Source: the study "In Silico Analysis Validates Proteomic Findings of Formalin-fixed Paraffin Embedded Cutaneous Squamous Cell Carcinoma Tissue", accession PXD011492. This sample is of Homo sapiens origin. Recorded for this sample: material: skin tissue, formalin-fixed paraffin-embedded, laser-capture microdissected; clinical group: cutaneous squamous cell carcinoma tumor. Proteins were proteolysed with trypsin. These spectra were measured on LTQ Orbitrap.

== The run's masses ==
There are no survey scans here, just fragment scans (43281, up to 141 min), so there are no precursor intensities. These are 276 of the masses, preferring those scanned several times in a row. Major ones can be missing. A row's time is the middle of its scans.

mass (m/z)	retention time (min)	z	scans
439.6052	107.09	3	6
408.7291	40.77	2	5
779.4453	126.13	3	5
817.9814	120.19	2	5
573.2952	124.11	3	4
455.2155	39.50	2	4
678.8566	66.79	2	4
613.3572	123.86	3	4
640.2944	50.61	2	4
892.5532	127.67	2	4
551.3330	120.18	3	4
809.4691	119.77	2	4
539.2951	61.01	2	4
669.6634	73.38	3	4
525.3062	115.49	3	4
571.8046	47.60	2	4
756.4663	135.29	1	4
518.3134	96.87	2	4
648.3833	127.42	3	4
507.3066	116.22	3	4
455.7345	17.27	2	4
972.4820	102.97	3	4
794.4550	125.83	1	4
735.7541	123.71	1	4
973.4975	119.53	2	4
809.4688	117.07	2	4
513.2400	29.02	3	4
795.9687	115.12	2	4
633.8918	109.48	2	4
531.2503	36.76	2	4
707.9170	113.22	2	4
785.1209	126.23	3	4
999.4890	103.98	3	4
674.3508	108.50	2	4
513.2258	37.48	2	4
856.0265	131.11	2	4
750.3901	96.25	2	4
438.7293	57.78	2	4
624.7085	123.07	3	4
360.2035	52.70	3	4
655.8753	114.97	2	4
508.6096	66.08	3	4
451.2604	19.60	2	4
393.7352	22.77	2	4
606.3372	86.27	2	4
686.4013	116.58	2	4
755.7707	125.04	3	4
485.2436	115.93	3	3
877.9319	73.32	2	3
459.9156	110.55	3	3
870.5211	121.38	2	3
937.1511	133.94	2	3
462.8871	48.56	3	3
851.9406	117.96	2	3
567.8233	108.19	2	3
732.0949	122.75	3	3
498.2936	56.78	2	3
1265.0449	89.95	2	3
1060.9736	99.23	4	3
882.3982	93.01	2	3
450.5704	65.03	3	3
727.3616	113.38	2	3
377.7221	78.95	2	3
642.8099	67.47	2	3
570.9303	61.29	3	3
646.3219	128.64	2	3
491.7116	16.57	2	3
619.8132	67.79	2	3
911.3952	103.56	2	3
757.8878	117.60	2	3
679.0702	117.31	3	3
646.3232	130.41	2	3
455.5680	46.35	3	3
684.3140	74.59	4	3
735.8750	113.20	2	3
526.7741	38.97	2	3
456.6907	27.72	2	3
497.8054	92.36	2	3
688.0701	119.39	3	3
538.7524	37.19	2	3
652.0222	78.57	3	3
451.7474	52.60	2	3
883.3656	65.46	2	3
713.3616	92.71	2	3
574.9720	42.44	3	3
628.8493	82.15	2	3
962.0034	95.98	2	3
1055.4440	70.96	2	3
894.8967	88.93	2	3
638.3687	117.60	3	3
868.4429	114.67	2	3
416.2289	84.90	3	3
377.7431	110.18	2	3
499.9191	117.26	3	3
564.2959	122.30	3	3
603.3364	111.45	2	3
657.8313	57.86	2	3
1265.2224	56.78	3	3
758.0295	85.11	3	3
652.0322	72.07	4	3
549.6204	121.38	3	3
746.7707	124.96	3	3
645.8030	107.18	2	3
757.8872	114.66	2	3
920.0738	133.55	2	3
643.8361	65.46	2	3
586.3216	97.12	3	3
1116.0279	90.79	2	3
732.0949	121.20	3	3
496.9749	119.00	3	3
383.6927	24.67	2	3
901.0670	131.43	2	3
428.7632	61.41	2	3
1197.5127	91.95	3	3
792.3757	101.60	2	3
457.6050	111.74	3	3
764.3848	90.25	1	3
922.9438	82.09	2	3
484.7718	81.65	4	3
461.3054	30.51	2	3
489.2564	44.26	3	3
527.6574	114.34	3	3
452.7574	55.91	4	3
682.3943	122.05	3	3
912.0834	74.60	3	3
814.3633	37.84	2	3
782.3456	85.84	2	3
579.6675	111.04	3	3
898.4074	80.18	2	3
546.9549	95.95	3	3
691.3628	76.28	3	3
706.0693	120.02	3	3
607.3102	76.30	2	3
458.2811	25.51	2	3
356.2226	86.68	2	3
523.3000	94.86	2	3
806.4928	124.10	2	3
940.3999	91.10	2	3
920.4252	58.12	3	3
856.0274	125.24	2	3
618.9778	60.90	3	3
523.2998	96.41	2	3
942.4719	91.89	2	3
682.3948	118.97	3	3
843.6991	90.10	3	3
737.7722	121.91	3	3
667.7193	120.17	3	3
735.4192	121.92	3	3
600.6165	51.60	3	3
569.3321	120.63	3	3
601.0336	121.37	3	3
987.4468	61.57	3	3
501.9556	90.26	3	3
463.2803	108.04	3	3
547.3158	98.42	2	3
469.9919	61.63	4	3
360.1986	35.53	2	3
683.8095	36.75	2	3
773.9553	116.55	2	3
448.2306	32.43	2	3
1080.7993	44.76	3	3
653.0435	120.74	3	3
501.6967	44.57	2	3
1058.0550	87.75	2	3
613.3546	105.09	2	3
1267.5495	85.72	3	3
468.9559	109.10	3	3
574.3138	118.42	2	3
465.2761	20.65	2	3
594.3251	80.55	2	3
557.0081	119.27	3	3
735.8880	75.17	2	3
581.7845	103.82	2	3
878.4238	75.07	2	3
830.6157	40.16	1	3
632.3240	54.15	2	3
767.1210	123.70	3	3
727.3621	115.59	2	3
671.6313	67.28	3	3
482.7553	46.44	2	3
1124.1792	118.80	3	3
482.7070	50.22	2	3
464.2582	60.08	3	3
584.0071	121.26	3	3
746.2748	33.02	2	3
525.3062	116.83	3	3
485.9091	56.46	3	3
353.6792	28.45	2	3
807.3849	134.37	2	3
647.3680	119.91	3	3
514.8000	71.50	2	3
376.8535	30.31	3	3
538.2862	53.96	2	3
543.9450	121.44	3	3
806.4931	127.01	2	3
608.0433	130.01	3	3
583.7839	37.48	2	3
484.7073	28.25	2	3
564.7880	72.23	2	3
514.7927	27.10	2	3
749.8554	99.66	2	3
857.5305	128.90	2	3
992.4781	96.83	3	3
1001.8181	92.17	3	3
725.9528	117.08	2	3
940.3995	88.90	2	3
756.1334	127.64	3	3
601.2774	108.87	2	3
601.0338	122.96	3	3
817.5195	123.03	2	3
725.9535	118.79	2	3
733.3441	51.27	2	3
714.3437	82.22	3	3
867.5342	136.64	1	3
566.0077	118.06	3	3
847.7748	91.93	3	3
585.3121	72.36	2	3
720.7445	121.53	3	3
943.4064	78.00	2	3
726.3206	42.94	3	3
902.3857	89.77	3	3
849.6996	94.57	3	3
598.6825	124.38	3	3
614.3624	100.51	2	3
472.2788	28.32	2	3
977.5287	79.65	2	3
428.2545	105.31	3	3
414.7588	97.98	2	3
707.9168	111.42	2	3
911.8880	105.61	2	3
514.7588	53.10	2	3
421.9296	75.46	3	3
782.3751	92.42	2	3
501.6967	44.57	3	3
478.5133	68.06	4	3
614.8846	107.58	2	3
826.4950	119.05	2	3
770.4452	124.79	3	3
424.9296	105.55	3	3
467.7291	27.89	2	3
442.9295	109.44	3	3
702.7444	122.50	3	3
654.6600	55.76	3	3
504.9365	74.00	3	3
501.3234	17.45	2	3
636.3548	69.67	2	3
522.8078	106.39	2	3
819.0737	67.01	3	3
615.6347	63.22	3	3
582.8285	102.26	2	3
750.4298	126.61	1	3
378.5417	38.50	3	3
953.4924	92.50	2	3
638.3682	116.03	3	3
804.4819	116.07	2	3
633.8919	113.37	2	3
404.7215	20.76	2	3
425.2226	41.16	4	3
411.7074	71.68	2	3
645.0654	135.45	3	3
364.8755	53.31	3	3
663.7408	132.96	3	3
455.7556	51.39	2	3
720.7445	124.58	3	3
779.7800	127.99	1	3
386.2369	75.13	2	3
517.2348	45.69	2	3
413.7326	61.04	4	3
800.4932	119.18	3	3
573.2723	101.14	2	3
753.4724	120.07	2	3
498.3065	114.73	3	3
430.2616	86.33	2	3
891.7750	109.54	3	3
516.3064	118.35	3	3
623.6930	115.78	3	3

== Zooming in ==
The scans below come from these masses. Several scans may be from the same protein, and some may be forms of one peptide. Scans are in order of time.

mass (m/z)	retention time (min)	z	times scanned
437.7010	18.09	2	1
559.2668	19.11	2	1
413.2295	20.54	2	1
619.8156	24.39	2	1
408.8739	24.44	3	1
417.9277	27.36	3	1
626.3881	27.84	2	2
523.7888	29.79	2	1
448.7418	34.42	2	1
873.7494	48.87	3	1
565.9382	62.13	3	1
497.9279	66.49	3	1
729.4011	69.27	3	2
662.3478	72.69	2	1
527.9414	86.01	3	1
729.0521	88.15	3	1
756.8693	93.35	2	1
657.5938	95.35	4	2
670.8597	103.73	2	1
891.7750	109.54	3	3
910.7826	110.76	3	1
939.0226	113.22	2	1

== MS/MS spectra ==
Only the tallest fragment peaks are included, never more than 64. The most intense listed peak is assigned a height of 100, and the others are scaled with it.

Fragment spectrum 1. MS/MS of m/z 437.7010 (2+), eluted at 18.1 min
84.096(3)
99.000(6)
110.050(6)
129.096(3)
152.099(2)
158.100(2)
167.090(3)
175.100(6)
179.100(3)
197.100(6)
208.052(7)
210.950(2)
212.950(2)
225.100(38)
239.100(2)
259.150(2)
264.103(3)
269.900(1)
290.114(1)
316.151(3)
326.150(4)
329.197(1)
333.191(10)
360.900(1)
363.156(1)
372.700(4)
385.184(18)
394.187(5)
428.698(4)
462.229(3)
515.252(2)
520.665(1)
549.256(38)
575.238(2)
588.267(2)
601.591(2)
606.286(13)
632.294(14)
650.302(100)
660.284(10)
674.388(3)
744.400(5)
Candidates, best first:
#1 SHTSEGTR: firm, 99%
Source protein: Protein NDRG1 (NDRG1, Q92597)
Ions assigned:
333.191	y3
462.229	y4
549.256	y5
650.302	y6
394.187	y7++
225.100	b2
326.150	b3
632.294	y6-H2O
385.184	y7-H2O++
197.100	a2
428.698	prec-H2O++

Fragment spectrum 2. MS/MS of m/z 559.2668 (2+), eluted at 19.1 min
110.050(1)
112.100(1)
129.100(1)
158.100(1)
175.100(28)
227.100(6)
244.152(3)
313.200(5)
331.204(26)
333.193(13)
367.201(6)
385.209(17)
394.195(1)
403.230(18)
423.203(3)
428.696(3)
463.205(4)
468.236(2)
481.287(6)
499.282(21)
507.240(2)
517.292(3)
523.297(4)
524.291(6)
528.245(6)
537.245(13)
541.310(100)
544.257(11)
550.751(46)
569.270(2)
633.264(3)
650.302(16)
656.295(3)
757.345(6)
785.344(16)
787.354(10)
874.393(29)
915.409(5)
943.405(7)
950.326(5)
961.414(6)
Against scan 1, the neutral mass is about 243.13 Da heavier. Shared peaks include scan 1's y3, y6 and y7++. Moved by the same mass: scan 1's b2 to 468.236 (b4 here), b3 to 569.270 (b5 here).
Candidates, best first:
#1 SRSHTSEGTR: firm, 99%
Source protein: Protein NDRG1 (NDRG1, Q92597)
Ions assigned:
333.193	y3
650.302	y6
787.354	y7
394.195	y7++
874.393	y8
468.236	b4
569.270	b5
656.295	b6
785.344	b7
943.405	b9
633.264	y6-NH3
428.696	y8-H2O++
507.240	y9-NH3++
463.205	b9-H2O++
757.345	a7
550.751	prec-NH3++

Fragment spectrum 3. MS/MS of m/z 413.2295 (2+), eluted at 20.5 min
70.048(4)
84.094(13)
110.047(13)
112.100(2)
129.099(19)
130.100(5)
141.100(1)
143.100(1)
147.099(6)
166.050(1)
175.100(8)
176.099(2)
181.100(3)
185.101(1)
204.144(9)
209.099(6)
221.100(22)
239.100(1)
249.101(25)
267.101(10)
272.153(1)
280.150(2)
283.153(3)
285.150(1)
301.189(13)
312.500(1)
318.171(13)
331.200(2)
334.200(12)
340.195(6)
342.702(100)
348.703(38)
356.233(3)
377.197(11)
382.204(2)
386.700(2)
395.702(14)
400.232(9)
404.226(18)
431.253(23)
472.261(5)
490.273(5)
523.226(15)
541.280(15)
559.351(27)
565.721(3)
Candidates, best first:
#1 EHKLNGK: good, 90%
Source protein: Heterogeneous nuclear ribonucleoprotein D0 (HNRNPD, Q14103)
Ions assigned:
318.171	y3
431.253	y4
559.351	y5
340.195	y6-NH3++
249.101	b2-H2O
377.197	b3-H2O
490.273	b4-H2O
404.226	prec-H2O++

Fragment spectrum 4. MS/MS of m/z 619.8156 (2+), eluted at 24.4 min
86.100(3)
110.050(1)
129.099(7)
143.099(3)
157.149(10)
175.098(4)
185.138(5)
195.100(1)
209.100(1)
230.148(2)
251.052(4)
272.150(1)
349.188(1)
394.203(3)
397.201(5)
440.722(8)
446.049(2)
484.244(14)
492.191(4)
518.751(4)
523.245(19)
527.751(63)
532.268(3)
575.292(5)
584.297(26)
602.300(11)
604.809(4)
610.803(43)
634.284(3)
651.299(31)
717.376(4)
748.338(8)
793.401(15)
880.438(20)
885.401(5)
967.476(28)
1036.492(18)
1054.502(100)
Candidates, best first:
#1 ALSSSK(+14.02)QSSSSR: good, 90%
Source protein: Activated RNA polymerase II transcriptional coactivator p15 (SUB1, P53999)
Ions assigned:
349.188	y3
523.245	y5
651.299	y6
793.401	y7
397.201	y7++
880.438	y8
440.722	y8++
967.476	y9
484.244	y9++
1054.502	y10
527.751	y10++
584.297	y11++
634.284	y6-NH3
1036.492	y10-H2O
518.751	y10-H2O++
575.292	y11-H2O++
610.803	prec-H2O++
230.148	SK(+14.02) internal

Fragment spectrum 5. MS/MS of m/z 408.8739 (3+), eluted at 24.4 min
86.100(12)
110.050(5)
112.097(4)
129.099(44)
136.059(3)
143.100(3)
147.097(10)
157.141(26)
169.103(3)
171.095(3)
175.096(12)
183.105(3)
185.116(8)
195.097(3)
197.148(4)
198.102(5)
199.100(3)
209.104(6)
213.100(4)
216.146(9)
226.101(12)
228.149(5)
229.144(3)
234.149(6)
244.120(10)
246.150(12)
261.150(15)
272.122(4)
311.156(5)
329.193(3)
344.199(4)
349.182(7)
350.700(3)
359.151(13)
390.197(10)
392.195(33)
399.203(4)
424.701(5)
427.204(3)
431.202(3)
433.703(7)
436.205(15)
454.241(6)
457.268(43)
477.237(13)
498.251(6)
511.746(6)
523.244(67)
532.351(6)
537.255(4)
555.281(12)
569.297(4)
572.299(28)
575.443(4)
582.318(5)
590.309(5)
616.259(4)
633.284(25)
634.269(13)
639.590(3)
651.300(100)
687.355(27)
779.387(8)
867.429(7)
Compared with scan 4, this peptide measures about 14.02 Da lighter. Recurring here: scan 4's y3, y5 and y6. Shifted by that mass, divided by the ion's charge: scan 4's y7 to 779.387, y7++ to 390.197, y9++ to 477.237.
Candidates, best first:
#1 ALSSSKQSSSSR: good, 90%
Source protein: Activated RNA polymerase II transcriptional coactivator p15 (SUB1, P53999)
Ions assigned:
349.182	y3
175.096	y3++
436.205	y4
523.244	y5
651.300	y6
779.387	y7
390.197	y7++
477.237	y9++
633.284	y6-H2O
634.269	y6-NH3
511.746	y10-H2O++

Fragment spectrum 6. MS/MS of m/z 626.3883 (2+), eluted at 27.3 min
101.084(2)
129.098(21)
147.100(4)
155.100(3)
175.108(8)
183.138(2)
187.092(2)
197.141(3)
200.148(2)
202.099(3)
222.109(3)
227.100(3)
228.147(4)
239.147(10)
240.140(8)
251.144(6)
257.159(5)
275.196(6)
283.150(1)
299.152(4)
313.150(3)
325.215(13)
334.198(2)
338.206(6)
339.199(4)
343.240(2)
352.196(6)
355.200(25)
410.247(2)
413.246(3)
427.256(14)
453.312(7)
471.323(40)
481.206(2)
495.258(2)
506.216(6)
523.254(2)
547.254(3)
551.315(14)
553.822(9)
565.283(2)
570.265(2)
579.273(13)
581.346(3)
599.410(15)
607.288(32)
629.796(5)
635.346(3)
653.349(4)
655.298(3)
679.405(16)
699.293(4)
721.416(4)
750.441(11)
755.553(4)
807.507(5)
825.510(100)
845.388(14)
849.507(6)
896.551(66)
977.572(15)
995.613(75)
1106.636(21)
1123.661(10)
Candidates, best first:
#1 KQVAPEKPVKK: firm, 99%
Source protein: Activated RNA polymerase II transcriptional coactivator p15 (SUB1, P53999)
Ions assigned:
471.323	y4
599.410	y5
825.510	y7
896.551	y8
995.613	y9
1123.661	y10
257.159	b2
427.256	b4
653.349	b6
977.572	b9
453.312	y4-H2O
807.507	y7-H2O
1106.636	y10-NH3
553.822	y10-NH3++
239.147	b2-H2O
339.199	b3-NH3
410.247	b4-NH3
635.346	b6-H2O
227.100	PE internal
551.315	PEKPV internal
679.405	PEKPVK internal

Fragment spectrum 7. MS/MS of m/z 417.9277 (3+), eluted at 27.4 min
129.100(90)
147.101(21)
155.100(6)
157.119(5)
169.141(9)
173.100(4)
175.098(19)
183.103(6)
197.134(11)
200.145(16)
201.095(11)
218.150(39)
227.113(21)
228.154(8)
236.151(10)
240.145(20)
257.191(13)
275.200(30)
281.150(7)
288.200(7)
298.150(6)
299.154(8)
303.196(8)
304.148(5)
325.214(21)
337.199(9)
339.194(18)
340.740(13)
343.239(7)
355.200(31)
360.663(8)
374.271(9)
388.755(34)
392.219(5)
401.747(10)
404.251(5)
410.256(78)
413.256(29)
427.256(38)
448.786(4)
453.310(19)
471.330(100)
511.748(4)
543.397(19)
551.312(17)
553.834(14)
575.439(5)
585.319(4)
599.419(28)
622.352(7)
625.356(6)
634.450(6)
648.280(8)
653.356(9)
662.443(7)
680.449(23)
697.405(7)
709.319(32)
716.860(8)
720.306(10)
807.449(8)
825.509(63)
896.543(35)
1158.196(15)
The same neutral mass as scan 6, in a different charge state and at about the same time. Recurring here: that scan's b4, b6, y4, y5, y7 and y8.
Candidates, best first:
#1 KQVAPEKPVKK: firm, 99%
Source protein: Activated RNA polymerase II transcriptional coactivator p15 (SUB1, P53999)
Ions assigned:
275.200	y2
374.271	y3
471.330	y4
599.419	y5
825.509	y7
413.256	y7++
896.543	y8
448.786	y8++
427.256	b4
653.356	b6
129.100	y1-H2O
404.251	y7-H2O++
553.834	y10-NH3++
339.194	b3-NH3
625.356	a6
551.312	PEKPV internal

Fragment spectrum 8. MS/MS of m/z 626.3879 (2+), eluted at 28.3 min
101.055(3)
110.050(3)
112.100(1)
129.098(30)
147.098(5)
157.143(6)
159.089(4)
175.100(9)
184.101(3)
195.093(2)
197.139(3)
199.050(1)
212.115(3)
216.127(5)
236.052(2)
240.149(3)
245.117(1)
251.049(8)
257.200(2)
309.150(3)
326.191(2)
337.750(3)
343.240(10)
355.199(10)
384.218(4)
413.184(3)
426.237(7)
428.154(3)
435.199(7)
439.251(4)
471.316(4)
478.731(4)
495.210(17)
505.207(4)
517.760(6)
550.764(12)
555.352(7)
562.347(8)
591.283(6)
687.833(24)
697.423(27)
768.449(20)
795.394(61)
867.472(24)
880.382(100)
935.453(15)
Candidates, best first:
#1 KKQVAPEKPVK: good, 95%
Source protein: Activated RNA polymerase II transcriptional coactivator p15 (SUB1, P53999)
Ions assigned:
343.240	y3
697.423	y6
768.449	y7
562.347	y10++
257.200	b2
555.352	b5

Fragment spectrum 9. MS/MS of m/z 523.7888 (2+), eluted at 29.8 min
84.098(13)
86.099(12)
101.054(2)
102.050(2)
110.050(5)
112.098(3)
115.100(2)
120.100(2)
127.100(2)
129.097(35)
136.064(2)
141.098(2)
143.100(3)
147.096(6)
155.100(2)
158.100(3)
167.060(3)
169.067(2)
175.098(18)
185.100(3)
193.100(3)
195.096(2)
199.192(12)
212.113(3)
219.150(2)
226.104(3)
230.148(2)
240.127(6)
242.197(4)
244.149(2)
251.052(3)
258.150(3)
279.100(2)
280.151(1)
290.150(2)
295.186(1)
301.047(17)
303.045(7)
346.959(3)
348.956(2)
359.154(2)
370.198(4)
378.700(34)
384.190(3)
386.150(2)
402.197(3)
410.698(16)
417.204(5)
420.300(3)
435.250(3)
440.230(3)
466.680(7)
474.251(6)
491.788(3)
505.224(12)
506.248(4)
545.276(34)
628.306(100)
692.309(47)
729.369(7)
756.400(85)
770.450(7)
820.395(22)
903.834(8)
Candidates, best first:
#1 LLKM(+15.99)QNQR: speculative, 30%
Source protein: Ferritin light chain (FTL, P02792), if the peptide is right
Ions assigned:
545.276	y4
692.309	y5
820.395	y6
402.197	y6-NH3++
86.099	L/I immonium

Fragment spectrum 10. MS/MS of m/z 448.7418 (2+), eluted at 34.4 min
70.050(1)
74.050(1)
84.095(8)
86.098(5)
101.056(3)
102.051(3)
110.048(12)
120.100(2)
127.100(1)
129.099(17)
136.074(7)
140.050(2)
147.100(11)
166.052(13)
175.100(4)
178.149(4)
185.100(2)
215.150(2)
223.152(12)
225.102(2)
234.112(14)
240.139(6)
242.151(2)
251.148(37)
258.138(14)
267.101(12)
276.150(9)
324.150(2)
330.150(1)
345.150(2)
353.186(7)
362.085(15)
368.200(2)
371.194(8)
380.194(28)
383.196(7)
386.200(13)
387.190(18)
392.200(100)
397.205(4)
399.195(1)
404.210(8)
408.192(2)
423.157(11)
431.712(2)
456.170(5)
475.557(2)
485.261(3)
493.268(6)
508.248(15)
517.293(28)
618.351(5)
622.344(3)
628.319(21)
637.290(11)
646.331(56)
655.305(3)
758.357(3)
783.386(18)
Candidates, best first: not identified

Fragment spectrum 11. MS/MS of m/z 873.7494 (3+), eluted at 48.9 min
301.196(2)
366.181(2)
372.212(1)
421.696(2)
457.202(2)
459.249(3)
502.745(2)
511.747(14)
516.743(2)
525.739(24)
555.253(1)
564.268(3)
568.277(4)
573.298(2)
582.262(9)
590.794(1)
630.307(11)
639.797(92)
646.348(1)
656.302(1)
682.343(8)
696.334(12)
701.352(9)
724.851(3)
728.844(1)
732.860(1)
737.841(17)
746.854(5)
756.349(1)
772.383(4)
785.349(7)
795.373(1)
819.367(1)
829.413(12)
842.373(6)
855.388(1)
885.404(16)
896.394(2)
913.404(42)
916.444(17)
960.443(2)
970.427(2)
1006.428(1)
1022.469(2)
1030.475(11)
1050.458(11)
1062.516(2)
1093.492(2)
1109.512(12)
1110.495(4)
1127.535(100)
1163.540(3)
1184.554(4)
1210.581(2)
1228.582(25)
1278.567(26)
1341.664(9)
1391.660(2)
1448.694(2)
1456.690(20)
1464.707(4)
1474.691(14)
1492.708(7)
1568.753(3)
Candidates, best first:
#1 SRSHTSEGAHLDITPNSGAAGNSAGPK: firm, 99%
Source protein: Protein NDRG1 (NDRG1, Q92597)
Ions assigned:
459.249	y5
573.298	y6
630.307	y7
701.352	y8
772.383	y9
829.413	y10
916.444	y11
1030.475	y12
1127.535	y13
564.268	y13++
1228.582	y14
1341.664	y15
1456.690	y16
728.844	y16++
656.302	b6
785.349	b7
842.373	b8
421.696	b8++
913.404	b9
457.202	b9++
1050.458	b10
525.739	b10++
1163.540	b11
1278.567	b12
639.797	b12++
1391.660	b13
696.334	b13++
1492.708	b14
746.854	b14++
795.373	b15++
1109.512	y13-H2O
1110.495	y13-NH3
1210.581	y14-H2O
896.394	b9-NH3
516.743	b10-H2O++
1474.691	b14-H2O
737.841	b14-H2O++
885.404	a9
1022.469	a10
1464.707	a14

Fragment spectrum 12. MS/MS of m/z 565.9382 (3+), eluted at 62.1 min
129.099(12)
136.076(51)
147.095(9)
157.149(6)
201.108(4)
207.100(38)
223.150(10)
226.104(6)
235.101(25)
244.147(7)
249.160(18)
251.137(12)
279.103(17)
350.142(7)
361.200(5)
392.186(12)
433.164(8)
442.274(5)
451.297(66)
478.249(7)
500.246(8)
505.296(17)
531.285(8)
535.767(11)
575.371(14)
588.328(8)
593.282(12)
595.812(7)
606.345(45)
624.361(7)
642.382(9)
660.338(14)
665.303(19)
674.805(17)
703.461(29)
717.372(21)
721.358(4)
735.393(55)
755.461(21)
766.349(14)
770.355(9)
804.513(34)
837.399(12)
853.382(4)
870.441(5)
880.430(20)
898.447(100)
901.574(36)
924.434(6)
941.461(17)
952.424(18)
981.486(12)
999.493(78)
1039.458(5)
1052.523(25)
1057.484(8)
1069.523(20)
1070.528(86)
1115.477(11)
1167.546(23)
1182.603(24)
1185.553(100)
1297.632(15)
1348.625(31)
Candidates, best first:
#1 YALYDATYETK(+14.02)ESK: fair, 80%
#2 YALYDATYETKE(+14.02)SK: speculative, 10%
Positional isomers that this scan does not fully resolve.
Source protein: Cofilin-1 (CFL1, P23528) (or a close relative)
Ions assigned for the leading candidate:
505.296	y4
606.345	y5
735.393	y6
898.447	y7
999.493	y8
500.246	y8++
1070.528	y9
535.767	y9++
1185.553	y10
593.282	y10++
1348.625	y11
674.805	y11++
244.147	y4-H2O++
588.328	y5-H2O
717.372	y6-H2O
880.430	y7-H2O
981.486	y8-H2O
1052.523	y9-H2O
1167.546	y10-H2O
766.349	b13-H2O++
136.076	Y immonium

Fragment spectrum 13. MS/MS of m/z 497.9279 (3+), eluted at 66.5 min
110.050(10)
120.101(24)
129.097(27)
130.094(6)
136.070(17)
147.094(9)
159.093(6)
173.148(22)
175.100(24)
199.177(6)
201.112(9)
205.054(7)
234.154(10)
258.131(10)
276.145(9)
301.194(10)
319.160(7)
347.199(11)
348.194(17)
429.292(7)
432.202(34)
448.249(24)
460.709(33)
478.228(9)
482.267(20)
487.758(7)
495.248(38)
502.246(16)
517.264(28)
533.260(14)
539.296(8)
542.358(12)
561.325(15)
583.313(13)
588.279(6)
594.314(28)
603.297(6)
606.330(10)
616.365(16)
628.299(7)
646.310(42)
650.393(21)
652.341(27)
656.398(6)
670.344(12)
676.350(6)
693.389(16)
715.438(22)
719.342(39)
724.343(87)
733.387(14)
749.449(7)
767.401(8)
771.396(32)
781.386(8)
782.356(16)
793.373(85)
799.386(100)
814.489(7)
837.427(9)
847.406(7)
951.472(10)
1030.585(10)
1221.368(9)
Candidates, best first:
#1 PRLDTSEVVFNSK: firm, 99%
Source protein: Galectin-7 (LGALS7, P47929)
Ions assigned:
348.194	y3
495.248	y4
594.314	y5
693.389	y6
347.199	y6++
482.267	b4
583.313	b5
670.344	b6
799.386	b7
478.228	y4-NH3
676.350	y6-NH3
652.341	b6-H2O
781.386	b7-H2O
782.356	b7-NH3
771.396	a7

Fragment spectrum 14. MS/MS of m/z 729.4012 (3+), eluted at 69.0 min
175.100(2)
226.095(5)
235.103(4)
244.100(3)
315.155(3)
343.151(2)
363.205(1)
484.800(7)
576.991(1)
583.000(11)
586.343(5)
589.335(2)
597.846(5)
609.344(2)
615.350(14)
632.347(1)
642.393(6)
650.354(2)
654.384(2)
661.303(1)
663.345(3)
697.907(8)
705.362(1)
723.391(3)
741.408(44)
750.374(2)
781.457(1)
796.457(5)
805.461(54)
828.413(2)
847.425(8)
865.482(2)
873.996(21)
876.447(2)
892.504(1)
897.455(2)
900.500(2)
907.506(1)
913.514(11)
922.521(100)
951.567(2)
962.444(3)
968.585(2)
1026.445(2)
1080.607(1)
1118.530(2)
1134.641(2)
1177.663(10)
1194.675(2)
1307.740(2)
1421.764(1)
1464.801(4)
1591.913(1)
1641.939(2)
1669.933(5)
Candidates, best first:
#1 (+42.01)-SNVPHKSSLPEGIRPGTVLR: good, 90%
Source protein: Galectin-7 (LGALS7, P47929)
Ions assigned:
642.393	y6
968.585	y9
484.800	y9++
1194.675	y11
597.846	y11++
654.384	y12++
697.907	y13++
741.408	y14++
805.461	y15++
873.996	y16++
922.521	y17++
615.350	y17+++
705.362	b6
781.457	y7-NH3
951.567	y9-NH3
1080.607	y10-NH3
1177.663	y11-NH3
589.335	y11-NH3++
1464.801	y14-NH3
1591.913	y15-H2O
796.457	y15-H2O++
865.482	y16-NH3++
913.514	y17-H2O++
723.391	prec-H2O+++
650.354	PHKSSL internal

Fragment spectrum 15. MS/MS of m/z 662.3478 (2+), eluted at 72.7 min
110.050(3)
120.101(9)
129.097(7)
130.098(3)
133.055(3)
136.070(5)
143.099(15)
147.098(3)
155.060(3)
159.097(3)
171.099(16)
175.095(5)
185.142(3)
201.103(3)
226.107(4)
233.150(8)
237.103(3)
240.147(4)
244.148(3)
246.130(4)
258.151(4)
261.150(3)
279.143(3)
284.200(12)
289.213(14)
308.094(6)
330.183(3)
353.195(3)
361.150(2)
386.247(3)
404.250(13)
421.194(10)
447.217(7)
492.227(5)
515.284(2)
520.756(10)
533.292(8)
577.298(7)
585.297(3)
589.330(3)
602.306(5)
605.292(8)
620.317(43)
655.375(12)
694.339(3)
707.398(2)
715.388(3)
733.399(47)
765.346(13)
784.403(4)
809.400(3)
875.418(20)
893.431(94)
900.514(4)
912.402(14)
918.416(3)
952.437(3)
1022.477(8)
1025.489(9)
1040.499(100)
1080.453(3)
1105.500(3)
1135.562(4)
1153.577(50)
Candidates, best first: none found

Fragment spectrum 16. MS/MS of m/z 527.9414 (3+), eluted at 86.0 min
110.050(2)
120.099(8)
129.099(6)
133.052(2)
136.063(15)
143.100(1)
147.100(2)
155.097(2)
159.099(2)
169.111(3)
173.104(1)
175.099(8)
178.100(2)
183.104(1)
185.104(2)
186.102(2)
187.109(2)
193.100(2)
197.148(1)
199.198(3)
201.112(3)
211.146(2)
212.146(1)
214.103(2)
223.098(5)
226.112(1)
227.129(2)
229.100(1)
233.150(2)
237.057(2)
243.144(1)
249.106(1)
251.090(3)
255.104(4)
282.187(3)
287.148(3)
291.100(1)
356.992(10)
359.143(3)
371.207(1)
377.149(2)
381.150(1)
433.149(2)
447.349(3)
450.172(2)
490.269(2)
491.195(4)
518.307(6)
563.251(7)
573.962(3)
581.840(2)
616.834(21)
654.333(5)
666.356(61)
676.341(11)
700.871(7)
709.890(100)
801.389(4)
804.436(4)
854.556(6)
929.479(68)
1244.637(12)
Candidates, best first:
#1 YSVFRPGVLLC(+57.02)DR: firm, 99%
Source protein: Protein HTATIP2 (HTATIP2, Q9BUP3)
Ions assigned:
450.172	y3
563.251	y4
676.341	y5
929.479	y8
616.834	y10++
666.356	y11++
709.890	y12++
433.149	y3-NH3
700.871	y12-H2O++
490.269	SVFR internal

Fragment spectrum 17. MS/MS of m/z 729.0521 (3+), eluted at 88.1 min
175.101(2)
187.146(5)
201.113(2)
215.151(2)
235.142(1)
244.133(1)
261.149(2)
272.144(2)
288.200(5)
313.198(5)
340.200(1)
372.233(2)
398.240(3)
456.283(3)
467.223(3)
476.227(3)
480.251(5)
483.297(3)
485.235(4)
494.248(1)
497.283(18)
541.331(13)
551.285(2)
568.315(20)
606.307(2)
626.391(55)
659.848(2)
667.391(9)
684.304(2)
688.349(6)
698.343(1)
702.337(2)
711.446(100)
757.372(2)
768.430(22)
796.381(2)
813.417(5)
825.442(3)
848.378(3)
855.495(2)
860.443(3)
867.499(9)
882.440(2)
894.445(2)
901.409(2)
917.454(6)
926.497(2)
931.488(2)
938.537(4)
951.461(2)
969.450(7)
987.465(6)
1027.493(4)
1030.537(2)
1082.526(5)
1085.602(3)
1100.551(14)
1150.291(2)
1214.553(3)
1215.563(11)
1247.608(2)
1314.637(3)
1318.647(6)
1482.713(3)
Candidates, best first:
#1 EAAGK(+14.02)SSGPTSLFAVTVAPPGAR: speculative, 35%
Source protein: Heterogeneous nuclear ribonucleoprotein U (HNRNPU, Q00839), if the peptide is right
Ions assigned:
497.283	y5
568.315	y6
667.391	y7
768.430	y8
867.499	y9
938.537	y10
1085.602	y11
702.337	b8
987.465	b11
1100.551	b12
1247.608	b13
1318.647	b14
480.251	y5-NH3
551.285	y6-NH3
882.440	b10-H2O
969.450	b11-H2O
485.235	b11-H2O++
1082.526	b12-H2O
244.133	a3

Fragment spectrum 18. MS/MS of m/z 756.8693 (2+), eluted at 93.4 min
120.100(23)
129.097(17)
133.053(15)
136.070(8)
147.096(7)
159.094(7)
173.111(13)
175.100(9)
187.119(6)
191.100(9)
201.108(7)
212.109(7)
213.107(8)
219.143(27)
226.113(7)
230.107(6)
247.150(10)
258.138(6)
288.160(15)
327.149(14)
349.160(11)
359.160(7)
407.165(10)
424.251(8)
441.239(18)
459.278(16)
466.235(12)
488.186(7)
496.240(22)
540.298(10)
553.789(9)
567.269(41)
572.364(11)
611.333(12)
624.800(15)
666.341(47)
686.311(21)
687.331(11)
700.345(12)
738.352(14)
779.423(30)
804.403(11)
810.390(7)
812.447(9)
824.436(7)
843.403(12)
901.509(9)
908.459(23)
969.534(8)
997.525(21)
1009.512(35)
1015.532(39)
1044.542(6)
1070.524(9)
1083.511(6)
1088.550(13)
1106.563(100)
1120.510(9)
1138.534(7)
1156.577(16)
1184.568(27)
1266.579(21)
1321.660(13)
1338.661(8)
Candidates, best first:
#1 FVC(+57.02)PTEIVAFSDK: firm, 99%
Source protein: Thioredoxin-dependent peroxide reductase, mitochondrial (PRDX3, P30048)
Ions assigned:
496.240	y4
567.269	y5
666.341	y6
779.423	y7
908.459	y8
1009.512	y9
1106.563	y10
553.789	y10++
1266.579	y11
407.165	b3
1088.550	y10-H2O
624.800	y11-H2O++
540.298	PTEIV internal
611.333	PTEIVA internal

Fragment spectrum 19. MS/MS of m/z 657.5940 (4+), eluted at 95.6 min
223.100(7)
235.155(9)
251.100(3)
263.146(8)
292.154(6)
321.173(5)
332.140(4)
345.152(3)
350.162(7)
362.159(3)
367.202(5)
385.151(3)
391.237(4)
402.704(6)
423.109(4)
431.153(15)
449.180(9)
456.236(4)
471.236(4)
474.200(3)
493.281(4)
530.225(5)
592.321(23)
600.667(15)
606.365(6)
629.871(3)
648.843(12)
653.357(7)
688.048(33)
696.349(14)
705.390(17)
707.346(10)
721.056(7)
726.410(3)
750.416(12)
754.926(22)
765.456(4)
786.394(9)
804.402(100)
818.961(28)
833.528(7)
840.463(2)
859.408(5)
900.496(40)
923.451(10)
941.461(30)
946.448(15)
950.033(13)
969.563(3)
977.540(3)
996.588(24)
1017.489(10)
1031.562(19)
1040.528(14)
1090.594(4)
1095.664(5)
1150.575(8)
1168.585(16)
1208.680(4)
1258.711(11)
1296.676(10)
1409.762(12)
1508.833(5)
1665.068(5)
Candidates, best first:
#1 ESYSVYVYKVLKQVHPDTGISSK: firm, 99%
Source protein: Histone H2B type 1-D (H2BC5, P58876) (or a close relative)
Ions assigned:
321.173	y3
592.321	y6
707.346	y7
804.402	y8
402.704	y8++
941.461	y9
471.236	y9++
1040.528	y10
1168.585	y11
1296.676	y12
648.843	y12++
1409.762	y13
705.390	y13++
1508.833	y14
754.926	y14++
818.961	y15++
900.496	y16++
600.667	y16+++
950.033	y17++
1031.562	y18++
688.048	y18+++
721.056	y19+++
786.394	y8-H2O
923.451	y9-H2O
1150.575	y11-H2O
251.100	SY internal
493.281	KQVH internal

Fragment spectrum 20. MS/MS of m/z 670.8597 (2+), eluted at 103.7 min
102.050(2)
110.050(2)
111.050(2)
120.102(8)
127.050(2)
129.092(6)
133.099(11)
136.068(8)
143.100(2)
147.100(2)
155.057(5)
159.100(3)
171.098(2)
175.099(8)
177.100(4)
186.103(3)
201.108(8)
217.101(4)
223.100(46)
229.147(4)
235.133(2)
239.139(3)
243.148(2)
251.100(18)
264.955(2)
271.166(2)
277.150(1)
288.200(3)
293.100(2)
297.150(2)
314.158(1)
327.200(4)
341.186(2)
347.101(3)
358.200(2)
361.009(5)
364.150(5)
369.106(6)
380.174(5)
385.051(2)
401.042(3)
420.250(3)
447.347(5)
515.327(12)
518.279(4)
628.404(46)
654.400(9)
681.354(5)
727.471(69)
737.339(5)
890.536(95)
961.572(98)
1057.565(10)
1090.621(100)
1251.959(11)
Candidates, best first:
#1 SYEAYVLNIVR(+14.02): good, 90%
Source protein: Sodium/potassium-transporting ATPase subunit beta-1 (ATP1B1, P05026)
Ions assigned:
288.200	y2
515.327	y4
628.404	y5
727.471	y6
890.536	y7
961.572	y8
1090.621	y9
251.100	b2
327.200	VLN internal

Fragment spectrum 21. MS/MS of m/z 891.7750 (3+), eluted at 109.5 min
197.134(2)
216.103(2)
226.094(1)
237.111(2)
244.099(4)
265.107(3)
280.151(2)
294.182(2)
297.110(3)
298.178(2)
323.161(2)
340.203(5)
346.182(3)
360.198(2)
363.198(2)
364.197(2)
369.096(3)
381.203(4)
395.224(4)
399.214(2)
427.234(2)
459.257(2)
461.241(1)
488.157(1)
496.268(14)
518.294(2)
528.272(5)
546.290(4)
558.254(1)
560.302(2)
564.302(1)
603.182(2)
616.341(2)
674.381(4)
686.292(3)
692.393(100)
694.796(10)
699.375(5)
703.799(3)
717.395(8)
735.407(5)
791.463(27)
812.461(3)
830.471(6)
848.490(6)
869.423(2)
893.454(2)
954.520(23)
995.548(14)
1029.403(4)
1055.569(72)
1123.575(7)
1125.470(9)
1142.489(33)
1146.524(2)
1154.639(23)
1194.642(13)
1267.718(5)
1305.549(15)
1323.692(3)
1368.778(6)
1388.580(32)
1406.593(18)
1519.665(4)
Candidates, best first:
#1 NEDEDSPNKLYTLVTYVPVTTFK: firm, 99%
Source protein: Large ribosomal subunit protein eL31 (RPL31, P62899)
Ions assigned:
294.182	y2
395.224	y3
496.268	y4
298.178	y5++
692.393	y6
791.463	y7
954.520	y8
1055.569	y9
1154.639	y10
1267.718	y11
1368.778	y12
488.157	b4
603.182	b5
1029.403	b9
1142.489	b10
1305.549	b11
1406.593	b12
703.799	b12++
1519.665	b13
674.381	y6-H2O
1125.470	b10-NH3
1388.580	b12-H2O
694.796	b12-H2O++
459.257	YVPV internal
546.290	PVTTF internal
616.341	PNKLY internal

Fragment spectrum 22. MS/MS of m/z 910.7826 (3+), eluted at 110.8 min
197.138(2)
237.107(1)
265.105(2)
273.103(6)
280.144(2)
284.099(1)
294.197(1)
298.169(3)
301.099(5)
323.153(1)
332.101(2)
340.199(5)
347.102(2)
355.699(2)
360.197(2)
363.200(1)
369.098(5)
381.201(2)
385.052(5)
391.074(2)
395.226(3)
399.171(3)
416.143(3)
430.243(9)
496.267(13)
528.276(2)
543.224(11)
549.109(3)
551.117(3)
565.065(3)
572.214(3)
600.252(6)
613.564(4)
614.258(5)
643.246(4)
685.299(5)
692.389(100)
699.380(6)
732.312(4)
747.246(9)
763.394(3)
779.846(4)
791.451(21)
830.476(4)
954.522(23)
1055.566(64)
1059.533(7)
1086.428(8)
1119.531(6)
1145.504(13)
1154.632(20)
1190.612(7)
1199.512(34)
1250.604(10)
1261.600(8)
Compared with scan 21, the neutral mass is about 57.02 Da heavier. Recurring here: scan 21's y3, y4, y6, y7, y8, y9 and y10. Moved by the same mass, divided by the ion's charge: scan 21's b9 to 1086.428, b10 to 1199.512, b12++ to 732.312.
Candidates, best first:
#1 (+57.02)-NEDEDSPNKLYTLVTYVPVTTFK: tentative, 55%
#2 NE(+57.02)DEDSPNKLYTLVTYVPVTTFK: speculative, 10%
Positional isomers that this scan does not fully resolve.
Source protein: Large ribosomal subunit protein eL31 (RPL31, P62899), if the peptide is right
Ions assigned for the leading candidate:
395.226	y3
496.267	y4
298.169	y5++
692.389	y6
791.451	y7
954.522	y8
1055.566	y9
1154.632	y10
416.143	b3
747.246	b6
1086.428	b9
1199.512	b10
600.252	b10++
732.312	b12++
779.846	b13-H2O++

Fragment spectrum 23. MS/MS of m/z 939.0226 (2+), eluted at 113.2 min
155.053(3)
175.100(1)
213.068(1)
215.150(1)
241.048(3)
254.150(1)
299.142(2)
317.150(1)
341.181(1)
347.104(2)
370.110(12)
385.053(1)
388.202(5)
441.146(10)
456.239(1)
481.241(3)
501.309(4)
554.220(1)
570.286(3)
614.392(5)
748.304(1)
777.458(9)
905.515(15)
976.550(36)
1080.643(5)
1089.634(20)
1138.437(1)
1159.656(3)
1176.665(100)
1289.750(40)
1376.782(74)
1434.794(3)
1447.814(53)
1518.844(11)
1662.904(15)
Candidates, best first:
#1 ITGSAASISLAQYLINVR: firm, 99%
Source protein: Poly(rC)-binding protein 2 (PCBP2, Q15366)
Ions assigned:
501.309	y4
614.392	y5
777.458	y6
905.515	y7
976.550	y8
1089.634	y9
1176.665	y10
1289.750	y11
1376.782	y12
1447.814	y13
1518.844	y14
1662.904	y16
254.150	b3-H2O
341.181	b4-H2O
570.286	b7-H2O

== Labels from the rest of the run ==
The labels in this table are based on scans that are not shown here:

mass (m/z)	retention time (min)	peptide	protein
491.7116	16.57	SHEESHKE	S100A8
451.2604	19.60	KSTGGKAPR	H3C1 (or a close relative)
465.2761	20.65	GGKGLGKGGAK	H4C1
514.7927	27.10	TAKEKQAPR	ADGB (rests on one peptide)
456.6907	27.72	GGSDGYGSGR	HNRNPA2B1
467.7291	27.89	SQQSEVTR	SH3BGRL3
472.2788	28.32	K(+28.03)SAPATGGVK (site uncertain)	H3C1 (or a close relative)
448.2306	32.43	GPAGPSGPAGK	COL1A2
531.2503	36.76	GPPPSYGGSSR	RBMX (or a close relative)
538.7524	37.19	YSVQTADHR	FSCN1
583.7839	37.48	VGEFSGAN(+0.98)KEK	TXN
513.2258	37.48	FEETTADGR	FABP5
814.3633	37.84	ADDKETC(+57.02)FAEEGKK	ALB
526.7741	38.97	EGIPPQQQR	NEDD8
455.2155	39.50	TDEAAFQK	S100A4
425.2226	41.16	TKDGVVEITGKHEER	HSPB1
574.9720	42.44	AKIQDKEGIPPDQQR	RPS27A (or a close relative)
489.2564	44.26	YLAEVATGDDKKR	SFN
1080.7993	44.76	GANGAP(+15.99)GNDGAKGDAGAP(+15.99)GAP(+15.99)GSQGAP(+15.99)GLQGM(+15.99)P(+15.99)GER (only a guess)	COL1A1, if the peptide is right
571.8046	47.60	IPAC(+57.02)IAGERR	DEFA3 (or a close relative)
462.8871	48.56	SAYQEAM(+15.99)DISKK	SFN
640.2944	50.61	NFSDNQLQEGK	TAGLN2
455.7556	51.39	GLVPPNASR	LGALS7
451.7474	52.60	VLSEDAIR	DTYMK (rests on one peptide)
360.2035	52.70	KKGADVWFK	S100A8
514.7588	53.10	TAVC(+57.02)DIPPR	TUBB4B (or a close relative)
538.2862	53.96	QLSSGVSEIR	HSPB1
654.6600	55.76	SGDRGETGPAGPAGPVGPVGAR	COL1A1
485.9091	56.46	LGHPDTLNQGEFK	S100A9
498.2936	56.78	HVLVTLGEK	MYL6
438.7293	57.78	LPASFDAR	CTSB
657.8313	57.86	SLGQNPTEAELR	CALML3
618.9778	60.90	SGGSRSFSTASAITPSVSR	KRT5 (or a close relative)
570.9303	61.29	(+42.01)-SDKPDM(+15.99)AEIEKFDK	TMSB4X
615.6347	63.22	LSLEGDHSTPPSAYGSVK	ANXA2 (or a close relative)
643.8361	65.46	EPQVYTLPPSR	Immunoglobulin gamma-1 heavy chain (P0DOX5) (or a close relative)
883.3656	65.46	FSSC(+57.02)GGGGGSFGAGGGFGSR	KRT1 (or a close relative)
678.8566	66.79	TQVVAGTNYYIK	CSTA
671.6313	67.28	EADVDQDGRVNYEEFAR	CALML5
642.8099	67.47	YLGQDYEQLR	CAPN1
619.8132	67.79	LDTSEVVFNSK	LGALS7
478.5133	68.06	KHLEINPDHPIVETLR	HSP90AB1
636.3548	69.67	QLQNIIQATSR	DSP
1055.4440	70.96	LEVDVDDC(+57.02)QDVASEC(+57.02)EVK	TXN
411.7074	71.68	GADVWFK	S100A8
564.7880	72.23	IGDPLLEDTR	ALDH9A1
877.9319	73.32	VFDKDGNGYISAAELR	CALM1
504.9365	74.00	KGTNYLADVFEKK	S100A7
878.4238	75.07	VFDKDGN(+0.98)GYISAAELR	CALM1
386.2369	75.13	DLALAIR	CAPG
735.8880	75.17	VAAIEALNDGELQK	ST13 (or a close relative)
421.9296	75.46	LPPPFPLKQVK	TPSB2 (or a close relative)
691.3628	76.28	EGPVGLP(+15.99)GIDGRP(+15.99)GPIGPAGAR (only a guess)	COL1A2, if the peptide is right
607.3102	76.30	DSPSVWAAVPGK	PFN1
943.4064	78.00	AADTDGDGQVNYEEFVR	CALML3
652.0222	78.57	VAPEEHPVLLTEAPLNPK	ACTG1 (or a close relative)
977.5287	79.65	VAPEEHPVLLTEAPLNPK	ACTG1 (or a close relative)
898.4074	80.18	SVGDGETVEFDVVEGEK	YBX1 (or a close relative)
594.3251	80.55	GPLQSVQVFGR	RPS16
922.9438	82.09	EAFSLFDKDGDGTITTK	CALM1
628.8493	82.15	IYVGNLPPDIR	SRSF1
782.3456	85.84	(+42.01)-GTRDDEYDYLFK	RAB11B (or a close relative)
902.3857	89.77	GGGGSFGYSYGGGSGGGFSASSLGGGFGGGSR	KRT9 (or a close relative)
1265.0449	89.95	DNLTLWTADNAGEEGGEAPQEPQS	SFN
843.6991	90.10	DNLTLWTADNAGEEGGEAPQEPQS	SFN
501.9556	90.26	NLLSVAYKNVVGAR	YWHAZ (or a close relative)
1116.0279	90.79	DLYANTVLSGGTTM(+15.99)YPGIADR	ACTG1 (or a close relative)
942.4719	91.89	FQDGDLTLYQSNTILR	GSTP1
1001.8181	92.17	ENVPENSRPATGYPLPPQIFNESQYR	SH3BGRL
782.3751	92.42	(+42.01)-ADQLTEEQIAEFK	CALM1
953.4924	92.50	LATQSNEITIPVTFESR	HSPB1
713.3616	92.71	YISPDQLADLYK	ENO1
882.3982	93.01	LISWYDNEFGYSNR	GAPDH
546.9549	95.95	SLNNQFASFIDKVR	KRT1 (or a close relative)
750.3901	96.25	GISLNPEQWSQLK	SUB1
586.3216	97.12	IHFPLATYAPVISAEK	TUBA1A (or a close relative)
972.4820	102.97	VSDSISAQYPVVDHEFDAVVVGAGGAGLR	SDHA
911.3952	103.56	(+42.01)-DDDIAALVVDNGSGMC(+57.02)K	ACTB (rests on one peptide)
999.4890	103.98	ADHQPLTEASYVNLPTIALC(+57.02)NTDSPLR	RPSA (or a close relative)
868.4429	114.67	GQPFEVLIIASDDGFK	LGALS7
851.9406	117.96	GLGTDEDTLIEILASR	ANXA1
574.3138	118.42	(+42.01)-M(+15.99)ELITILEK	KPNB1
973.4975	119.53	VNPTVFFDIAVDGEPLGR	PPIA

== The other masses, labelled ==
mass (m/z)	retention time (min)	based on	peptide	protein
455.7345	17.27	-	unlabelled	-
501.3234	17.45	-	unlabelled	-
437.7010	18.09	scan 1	SHTSEGTR	NDRG1
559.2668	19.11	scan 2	SRSHTSEGTR	NDRG1
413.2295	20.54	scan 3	EHKLNGK	HNRNPD
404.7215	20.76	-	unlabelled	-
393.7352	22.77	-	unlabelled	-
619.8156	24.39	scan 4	ALSSSK(+14.02)QSSSSR	SUB1
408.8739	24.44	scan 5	ALSSSKQSSSSR	SUB1
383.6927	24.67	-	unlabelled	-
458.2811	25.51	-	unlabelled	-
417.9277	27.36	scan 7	KQVAPEKPVKK	SUB1
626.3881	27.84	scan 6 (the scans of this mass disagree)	KQVAPEKPVKK	SUB1
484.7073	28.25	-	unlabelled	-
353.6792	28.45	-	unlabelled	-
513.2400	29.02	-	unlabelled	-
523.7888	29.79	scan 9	LLKM(+15.99)QNQR (only a guess)	FTL, if the peptide is right
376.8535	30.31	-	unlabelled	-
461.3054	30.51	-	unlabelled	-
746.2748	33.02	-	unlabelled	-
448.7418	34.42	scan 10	unlabelled	-
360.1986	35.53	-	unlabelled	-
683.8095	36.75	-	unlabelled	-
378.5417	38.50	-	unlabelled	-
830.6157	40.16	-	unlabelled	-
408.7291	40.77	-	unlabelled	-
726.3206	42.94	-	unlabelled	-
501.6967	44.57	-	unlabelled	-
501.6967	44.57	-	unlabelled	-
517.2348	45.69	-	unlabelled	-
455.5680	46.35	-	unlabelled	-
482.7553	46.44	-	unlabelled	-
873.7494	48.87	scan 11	SRSHTSEGAHLDITPNSGAAGNSAGPK	NDRG1
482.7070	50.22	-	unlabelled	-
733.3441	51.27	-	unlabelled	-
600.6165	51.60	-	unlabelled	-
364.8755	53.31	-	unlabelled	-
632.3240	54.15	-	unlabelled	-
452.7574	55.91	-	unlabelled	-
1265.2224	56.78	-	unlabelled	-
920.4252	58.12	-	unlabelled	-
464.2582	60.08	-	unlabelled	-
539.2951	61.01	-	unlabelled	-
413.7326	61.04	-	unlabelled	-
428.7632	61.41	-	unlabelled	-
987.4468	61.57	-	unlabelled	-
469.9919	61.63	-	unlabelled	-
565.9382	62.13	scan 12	YALYDATYETK(+14.02)ESK (site uncertain)	CFL1 (or a close relative)
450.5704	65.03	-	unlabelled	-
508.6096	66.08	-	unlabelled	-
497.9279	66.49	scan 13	PRLDTSEVVFNSK	LGALS7
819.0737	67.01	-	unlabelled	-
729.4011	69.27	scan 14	(+42.01)-SNVPHKSSLPEGIRPGTVLR	LGALS7
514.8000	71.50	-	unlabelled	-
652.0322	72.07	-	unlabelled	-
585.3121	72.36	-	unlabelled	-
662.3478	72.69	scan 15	unlabelled	-
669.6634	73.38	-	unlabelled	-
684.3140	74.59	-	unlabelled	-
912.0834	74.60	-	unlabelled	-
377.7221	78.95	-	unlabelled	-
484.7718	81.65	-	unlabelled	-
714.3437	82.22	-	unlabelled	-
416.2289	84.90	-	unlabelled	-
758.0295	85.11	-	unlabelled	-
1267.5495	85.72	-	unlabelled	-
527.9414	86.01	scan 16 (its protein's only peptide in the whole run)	YSVFRPGVLLC(+57.02)DR	HTATIP2 (rests on one peptide)
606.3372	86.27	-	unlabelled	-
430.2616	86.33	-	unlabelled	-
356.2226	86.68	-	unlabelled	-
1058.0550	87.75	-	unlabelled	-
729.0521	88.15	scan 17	EAAGK(+14.02)SSGPTSLFAVTVAPPGAR (only a guess)	HNRNPU, if the peptide is right
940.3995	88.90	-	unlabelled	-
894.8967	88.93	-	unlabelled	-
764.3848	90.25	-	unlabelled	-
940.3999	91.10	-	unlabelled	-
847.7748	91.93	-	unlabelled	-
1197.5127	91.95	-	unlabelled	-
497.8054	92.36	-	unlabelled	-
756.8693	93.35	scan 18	FVC(+57.02)PTEIVAFSDK	PRDX3
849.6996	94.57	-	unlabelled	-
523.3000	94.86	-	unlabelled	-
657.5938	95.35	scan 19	ESYSVYVYKVLKQVHPDTGISSK	H2BC5 (or a close relative)
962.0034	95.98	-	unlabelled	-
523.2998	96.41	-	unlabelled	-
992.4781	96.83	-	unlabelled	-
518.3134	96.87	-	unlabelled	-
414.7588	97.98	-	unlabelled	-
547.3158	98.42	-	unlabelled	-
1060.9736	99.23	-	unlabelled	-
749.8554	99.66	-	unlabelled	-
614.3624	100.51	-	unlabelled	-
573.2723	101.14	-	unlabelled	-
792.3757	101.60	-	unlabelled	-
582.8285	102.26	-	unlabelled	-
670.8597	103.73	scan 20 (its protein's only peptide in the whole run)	SYEAYVLNIVR(+14.02)	ATP1B1 (rests on one peptide)
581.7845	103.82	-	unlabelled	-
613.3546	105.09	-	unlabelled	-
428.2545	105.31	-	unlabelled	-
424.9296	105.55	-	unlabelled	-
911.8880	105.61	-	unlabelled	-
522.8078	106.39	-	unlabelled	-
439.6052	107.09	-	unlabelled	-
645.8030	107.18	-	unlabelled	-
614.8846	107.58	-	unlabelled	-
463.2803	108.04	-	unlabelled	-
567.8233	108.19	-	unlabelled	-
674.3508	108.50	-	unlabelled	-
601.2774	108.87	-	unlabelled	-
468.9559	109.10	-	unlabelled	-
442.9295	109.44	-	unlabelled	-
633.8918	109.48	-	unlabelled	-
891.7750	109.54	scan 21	NEDEDSPNKLYTLVTYVPVTTFK	RPL31
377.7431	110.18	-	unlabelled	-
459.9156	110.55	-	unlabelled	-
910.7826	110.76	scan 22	(+57.02)-NEDEDSPNKLYTLVTYVPVTTFK (uncertain)	RPL31, if the peptide is right
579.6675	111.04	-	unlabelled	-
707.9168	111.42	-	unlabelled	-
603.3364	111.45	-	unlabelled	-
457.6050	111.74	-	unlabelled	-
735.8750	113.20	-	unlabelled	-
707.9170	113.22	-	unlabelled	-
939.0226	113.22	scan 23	ITGSAASISLAQYLINVR	PCBP2
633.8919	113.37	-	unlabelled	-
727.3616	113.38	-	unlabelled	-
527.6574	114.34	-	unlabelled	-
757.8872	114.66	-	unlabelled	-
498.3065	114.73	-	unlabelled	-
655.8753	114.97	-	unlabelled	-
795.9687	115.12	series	likely an ethoxylated polymer, in a series 44.026 Da apart in neutral mass	-
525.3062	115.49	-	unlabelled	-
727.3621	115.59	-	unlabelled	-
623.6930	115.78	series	likely an ethoxylated polymer, in a series 44.026 Da apart in neutral mass	-
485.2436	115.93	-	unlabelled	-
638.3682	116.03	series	likely an ethoxylated polymer, in a series 44.026 Da apart in neutral mass	-
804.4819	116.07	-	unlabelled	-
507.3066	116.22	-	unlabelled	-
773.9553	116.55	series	likely an ethoxylated polymer, in a series 44.026 Da apart in neutral mass	-
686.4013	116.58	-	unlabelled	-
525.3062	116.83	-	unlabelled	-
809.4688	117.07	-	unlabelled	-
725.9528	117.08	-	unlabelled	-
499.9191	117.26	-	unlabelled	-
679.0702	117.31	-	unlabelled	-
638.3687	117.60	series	likely an ethoxylated polymer, in a series 44.026 Da apart in neutral mass	-
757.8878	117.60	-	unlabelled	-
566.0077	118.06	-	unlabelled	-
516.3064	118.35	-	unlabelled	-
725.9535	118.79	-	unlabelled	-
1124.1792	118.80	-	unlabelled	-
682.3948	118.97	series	likely an ethoxylated polymer, in a series 44.026 Da apart in neutral mass	-
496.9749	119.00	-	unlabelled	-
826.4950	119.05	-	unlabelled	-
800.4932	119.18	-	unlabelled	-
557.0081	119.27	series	likely an ethoxylated polymer, in a series 44.026 Da apart in neutral mass	-
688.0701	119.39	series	likely an ethoxylated polymer, in a series 44.026 Da apart in neutral mass	-
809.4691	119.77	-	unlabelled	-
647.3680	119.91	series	likely an ethoxylated polymer, in a series 44.026 Da apart in neutral mass	-
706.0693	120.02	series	likely an ethoxylated polymer, in a series 44.026 Da apart in neutral mass	-
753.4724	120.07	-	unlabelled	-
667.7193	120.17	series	likely an ethoxylated polymer, in a series 44.026 Da apart in neutral mass	-
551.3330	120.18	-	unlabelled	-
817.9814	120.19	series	likely an ethoxylated polymer, in a series 44.026 Da apart in neutral mass	-
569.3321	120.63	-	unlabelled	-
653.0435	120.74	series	likely an ethoxylated polymer, in a series 44.026 Da apart in neutral mass	-
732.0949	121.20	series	likely an ethoxylated polymer, in a series 44.026 Da apart in neutral mass	-
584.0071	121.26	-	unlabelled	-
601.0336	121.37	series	likely an ethoxylated polymer, in a series 44.026 Da apart in neutral mass	-
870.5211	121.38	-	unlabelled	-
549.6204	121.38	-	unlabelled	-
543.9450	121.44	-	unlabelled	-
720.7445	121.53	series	likely an ethoxylated polymer, in a series 44.026 Da apart in neutral mass	-
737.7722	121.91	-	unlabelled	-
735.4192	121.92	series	likely an ethoxylated polymer, in a series 44.026 Da apart in neutral mass	-
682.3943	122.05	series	likely an ethoxylated polymer, in a series 44.026 Da apart in neutral mass	-
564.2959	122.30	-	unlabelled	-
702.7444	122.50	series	likely an ethoxylated polymer, in a series 44.026 Da apart in neutral mass	-
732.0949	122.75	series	likely an ethoxylated polymer, in a series 44.026 Da apart in neutral mass	-
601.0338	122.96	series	likely an ethoxylated polymer, in a series 44.026 Da apart in neutral mass	-
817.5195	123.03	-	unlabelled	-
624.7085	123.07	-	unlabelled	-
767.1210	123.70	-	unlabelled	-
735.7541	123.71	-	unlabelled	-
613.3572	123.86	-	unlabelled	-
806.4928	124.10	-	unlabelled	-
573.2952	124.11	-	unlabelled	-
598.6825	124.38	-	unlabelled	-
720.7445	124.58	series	likely an ethoxylated polymer, in a series 44.026 Da apart in neutral mass	-
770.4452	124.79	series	likely an ethoxylated polymer, in a series 44.026 Da apart in neutral mass	-
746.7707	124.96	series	likely an ethoxylated polymer, in a series 44.026 Da apart in neutral mass	-
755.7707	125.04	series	likely an ethoxylated polymer, in a series 44.026 Da apart in neutral mass	-
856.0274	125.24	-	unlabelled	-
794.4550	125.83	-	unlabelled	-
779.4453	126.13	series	likely an ethoxylated polymer, in a series 44.026 Da apart in neutral mass	-
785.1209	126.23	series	likely an ethoxylated polymer, in a series 44.026 Da apart in neutral mass	-
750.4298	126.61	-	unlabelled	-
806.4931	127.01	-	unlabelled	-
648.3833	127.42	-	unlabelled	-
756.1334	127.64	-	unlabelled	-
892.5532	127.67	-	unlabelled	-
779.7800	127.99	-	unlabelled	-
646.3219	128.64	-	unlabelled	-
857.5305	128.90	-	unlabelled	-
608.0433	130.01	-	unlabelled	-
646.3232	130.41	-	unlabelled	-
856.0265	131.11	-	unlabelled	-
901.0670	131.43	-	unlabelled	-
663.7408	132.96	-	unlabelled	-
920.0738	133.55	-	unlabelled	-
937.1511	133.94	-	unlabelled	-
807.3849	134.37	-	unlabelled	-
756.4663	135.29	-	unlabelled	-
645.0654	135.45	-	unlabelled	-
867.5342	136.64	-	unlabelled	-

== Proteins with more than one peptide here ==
- Scans 1, 2 and 11: 3 peptides of Protein NDRG1 (NDRG1, Q92597). These scans cover residues 342-351 and 362-388 of its 394 residues.
- Scans 4, 5, 6, 7 and 8: 3 peptides of Activated RNA polymerase II transcriptional coactivator p15 (SUB1, P53999). These scans cover residues 28-39 and 48-59 of its 127 residues.
- Scans 13 and 14: 2 peptides of Galectin-7 (LGALS7, P47929). These scans cover residues 2-21 and 53-65 of its 136 residues.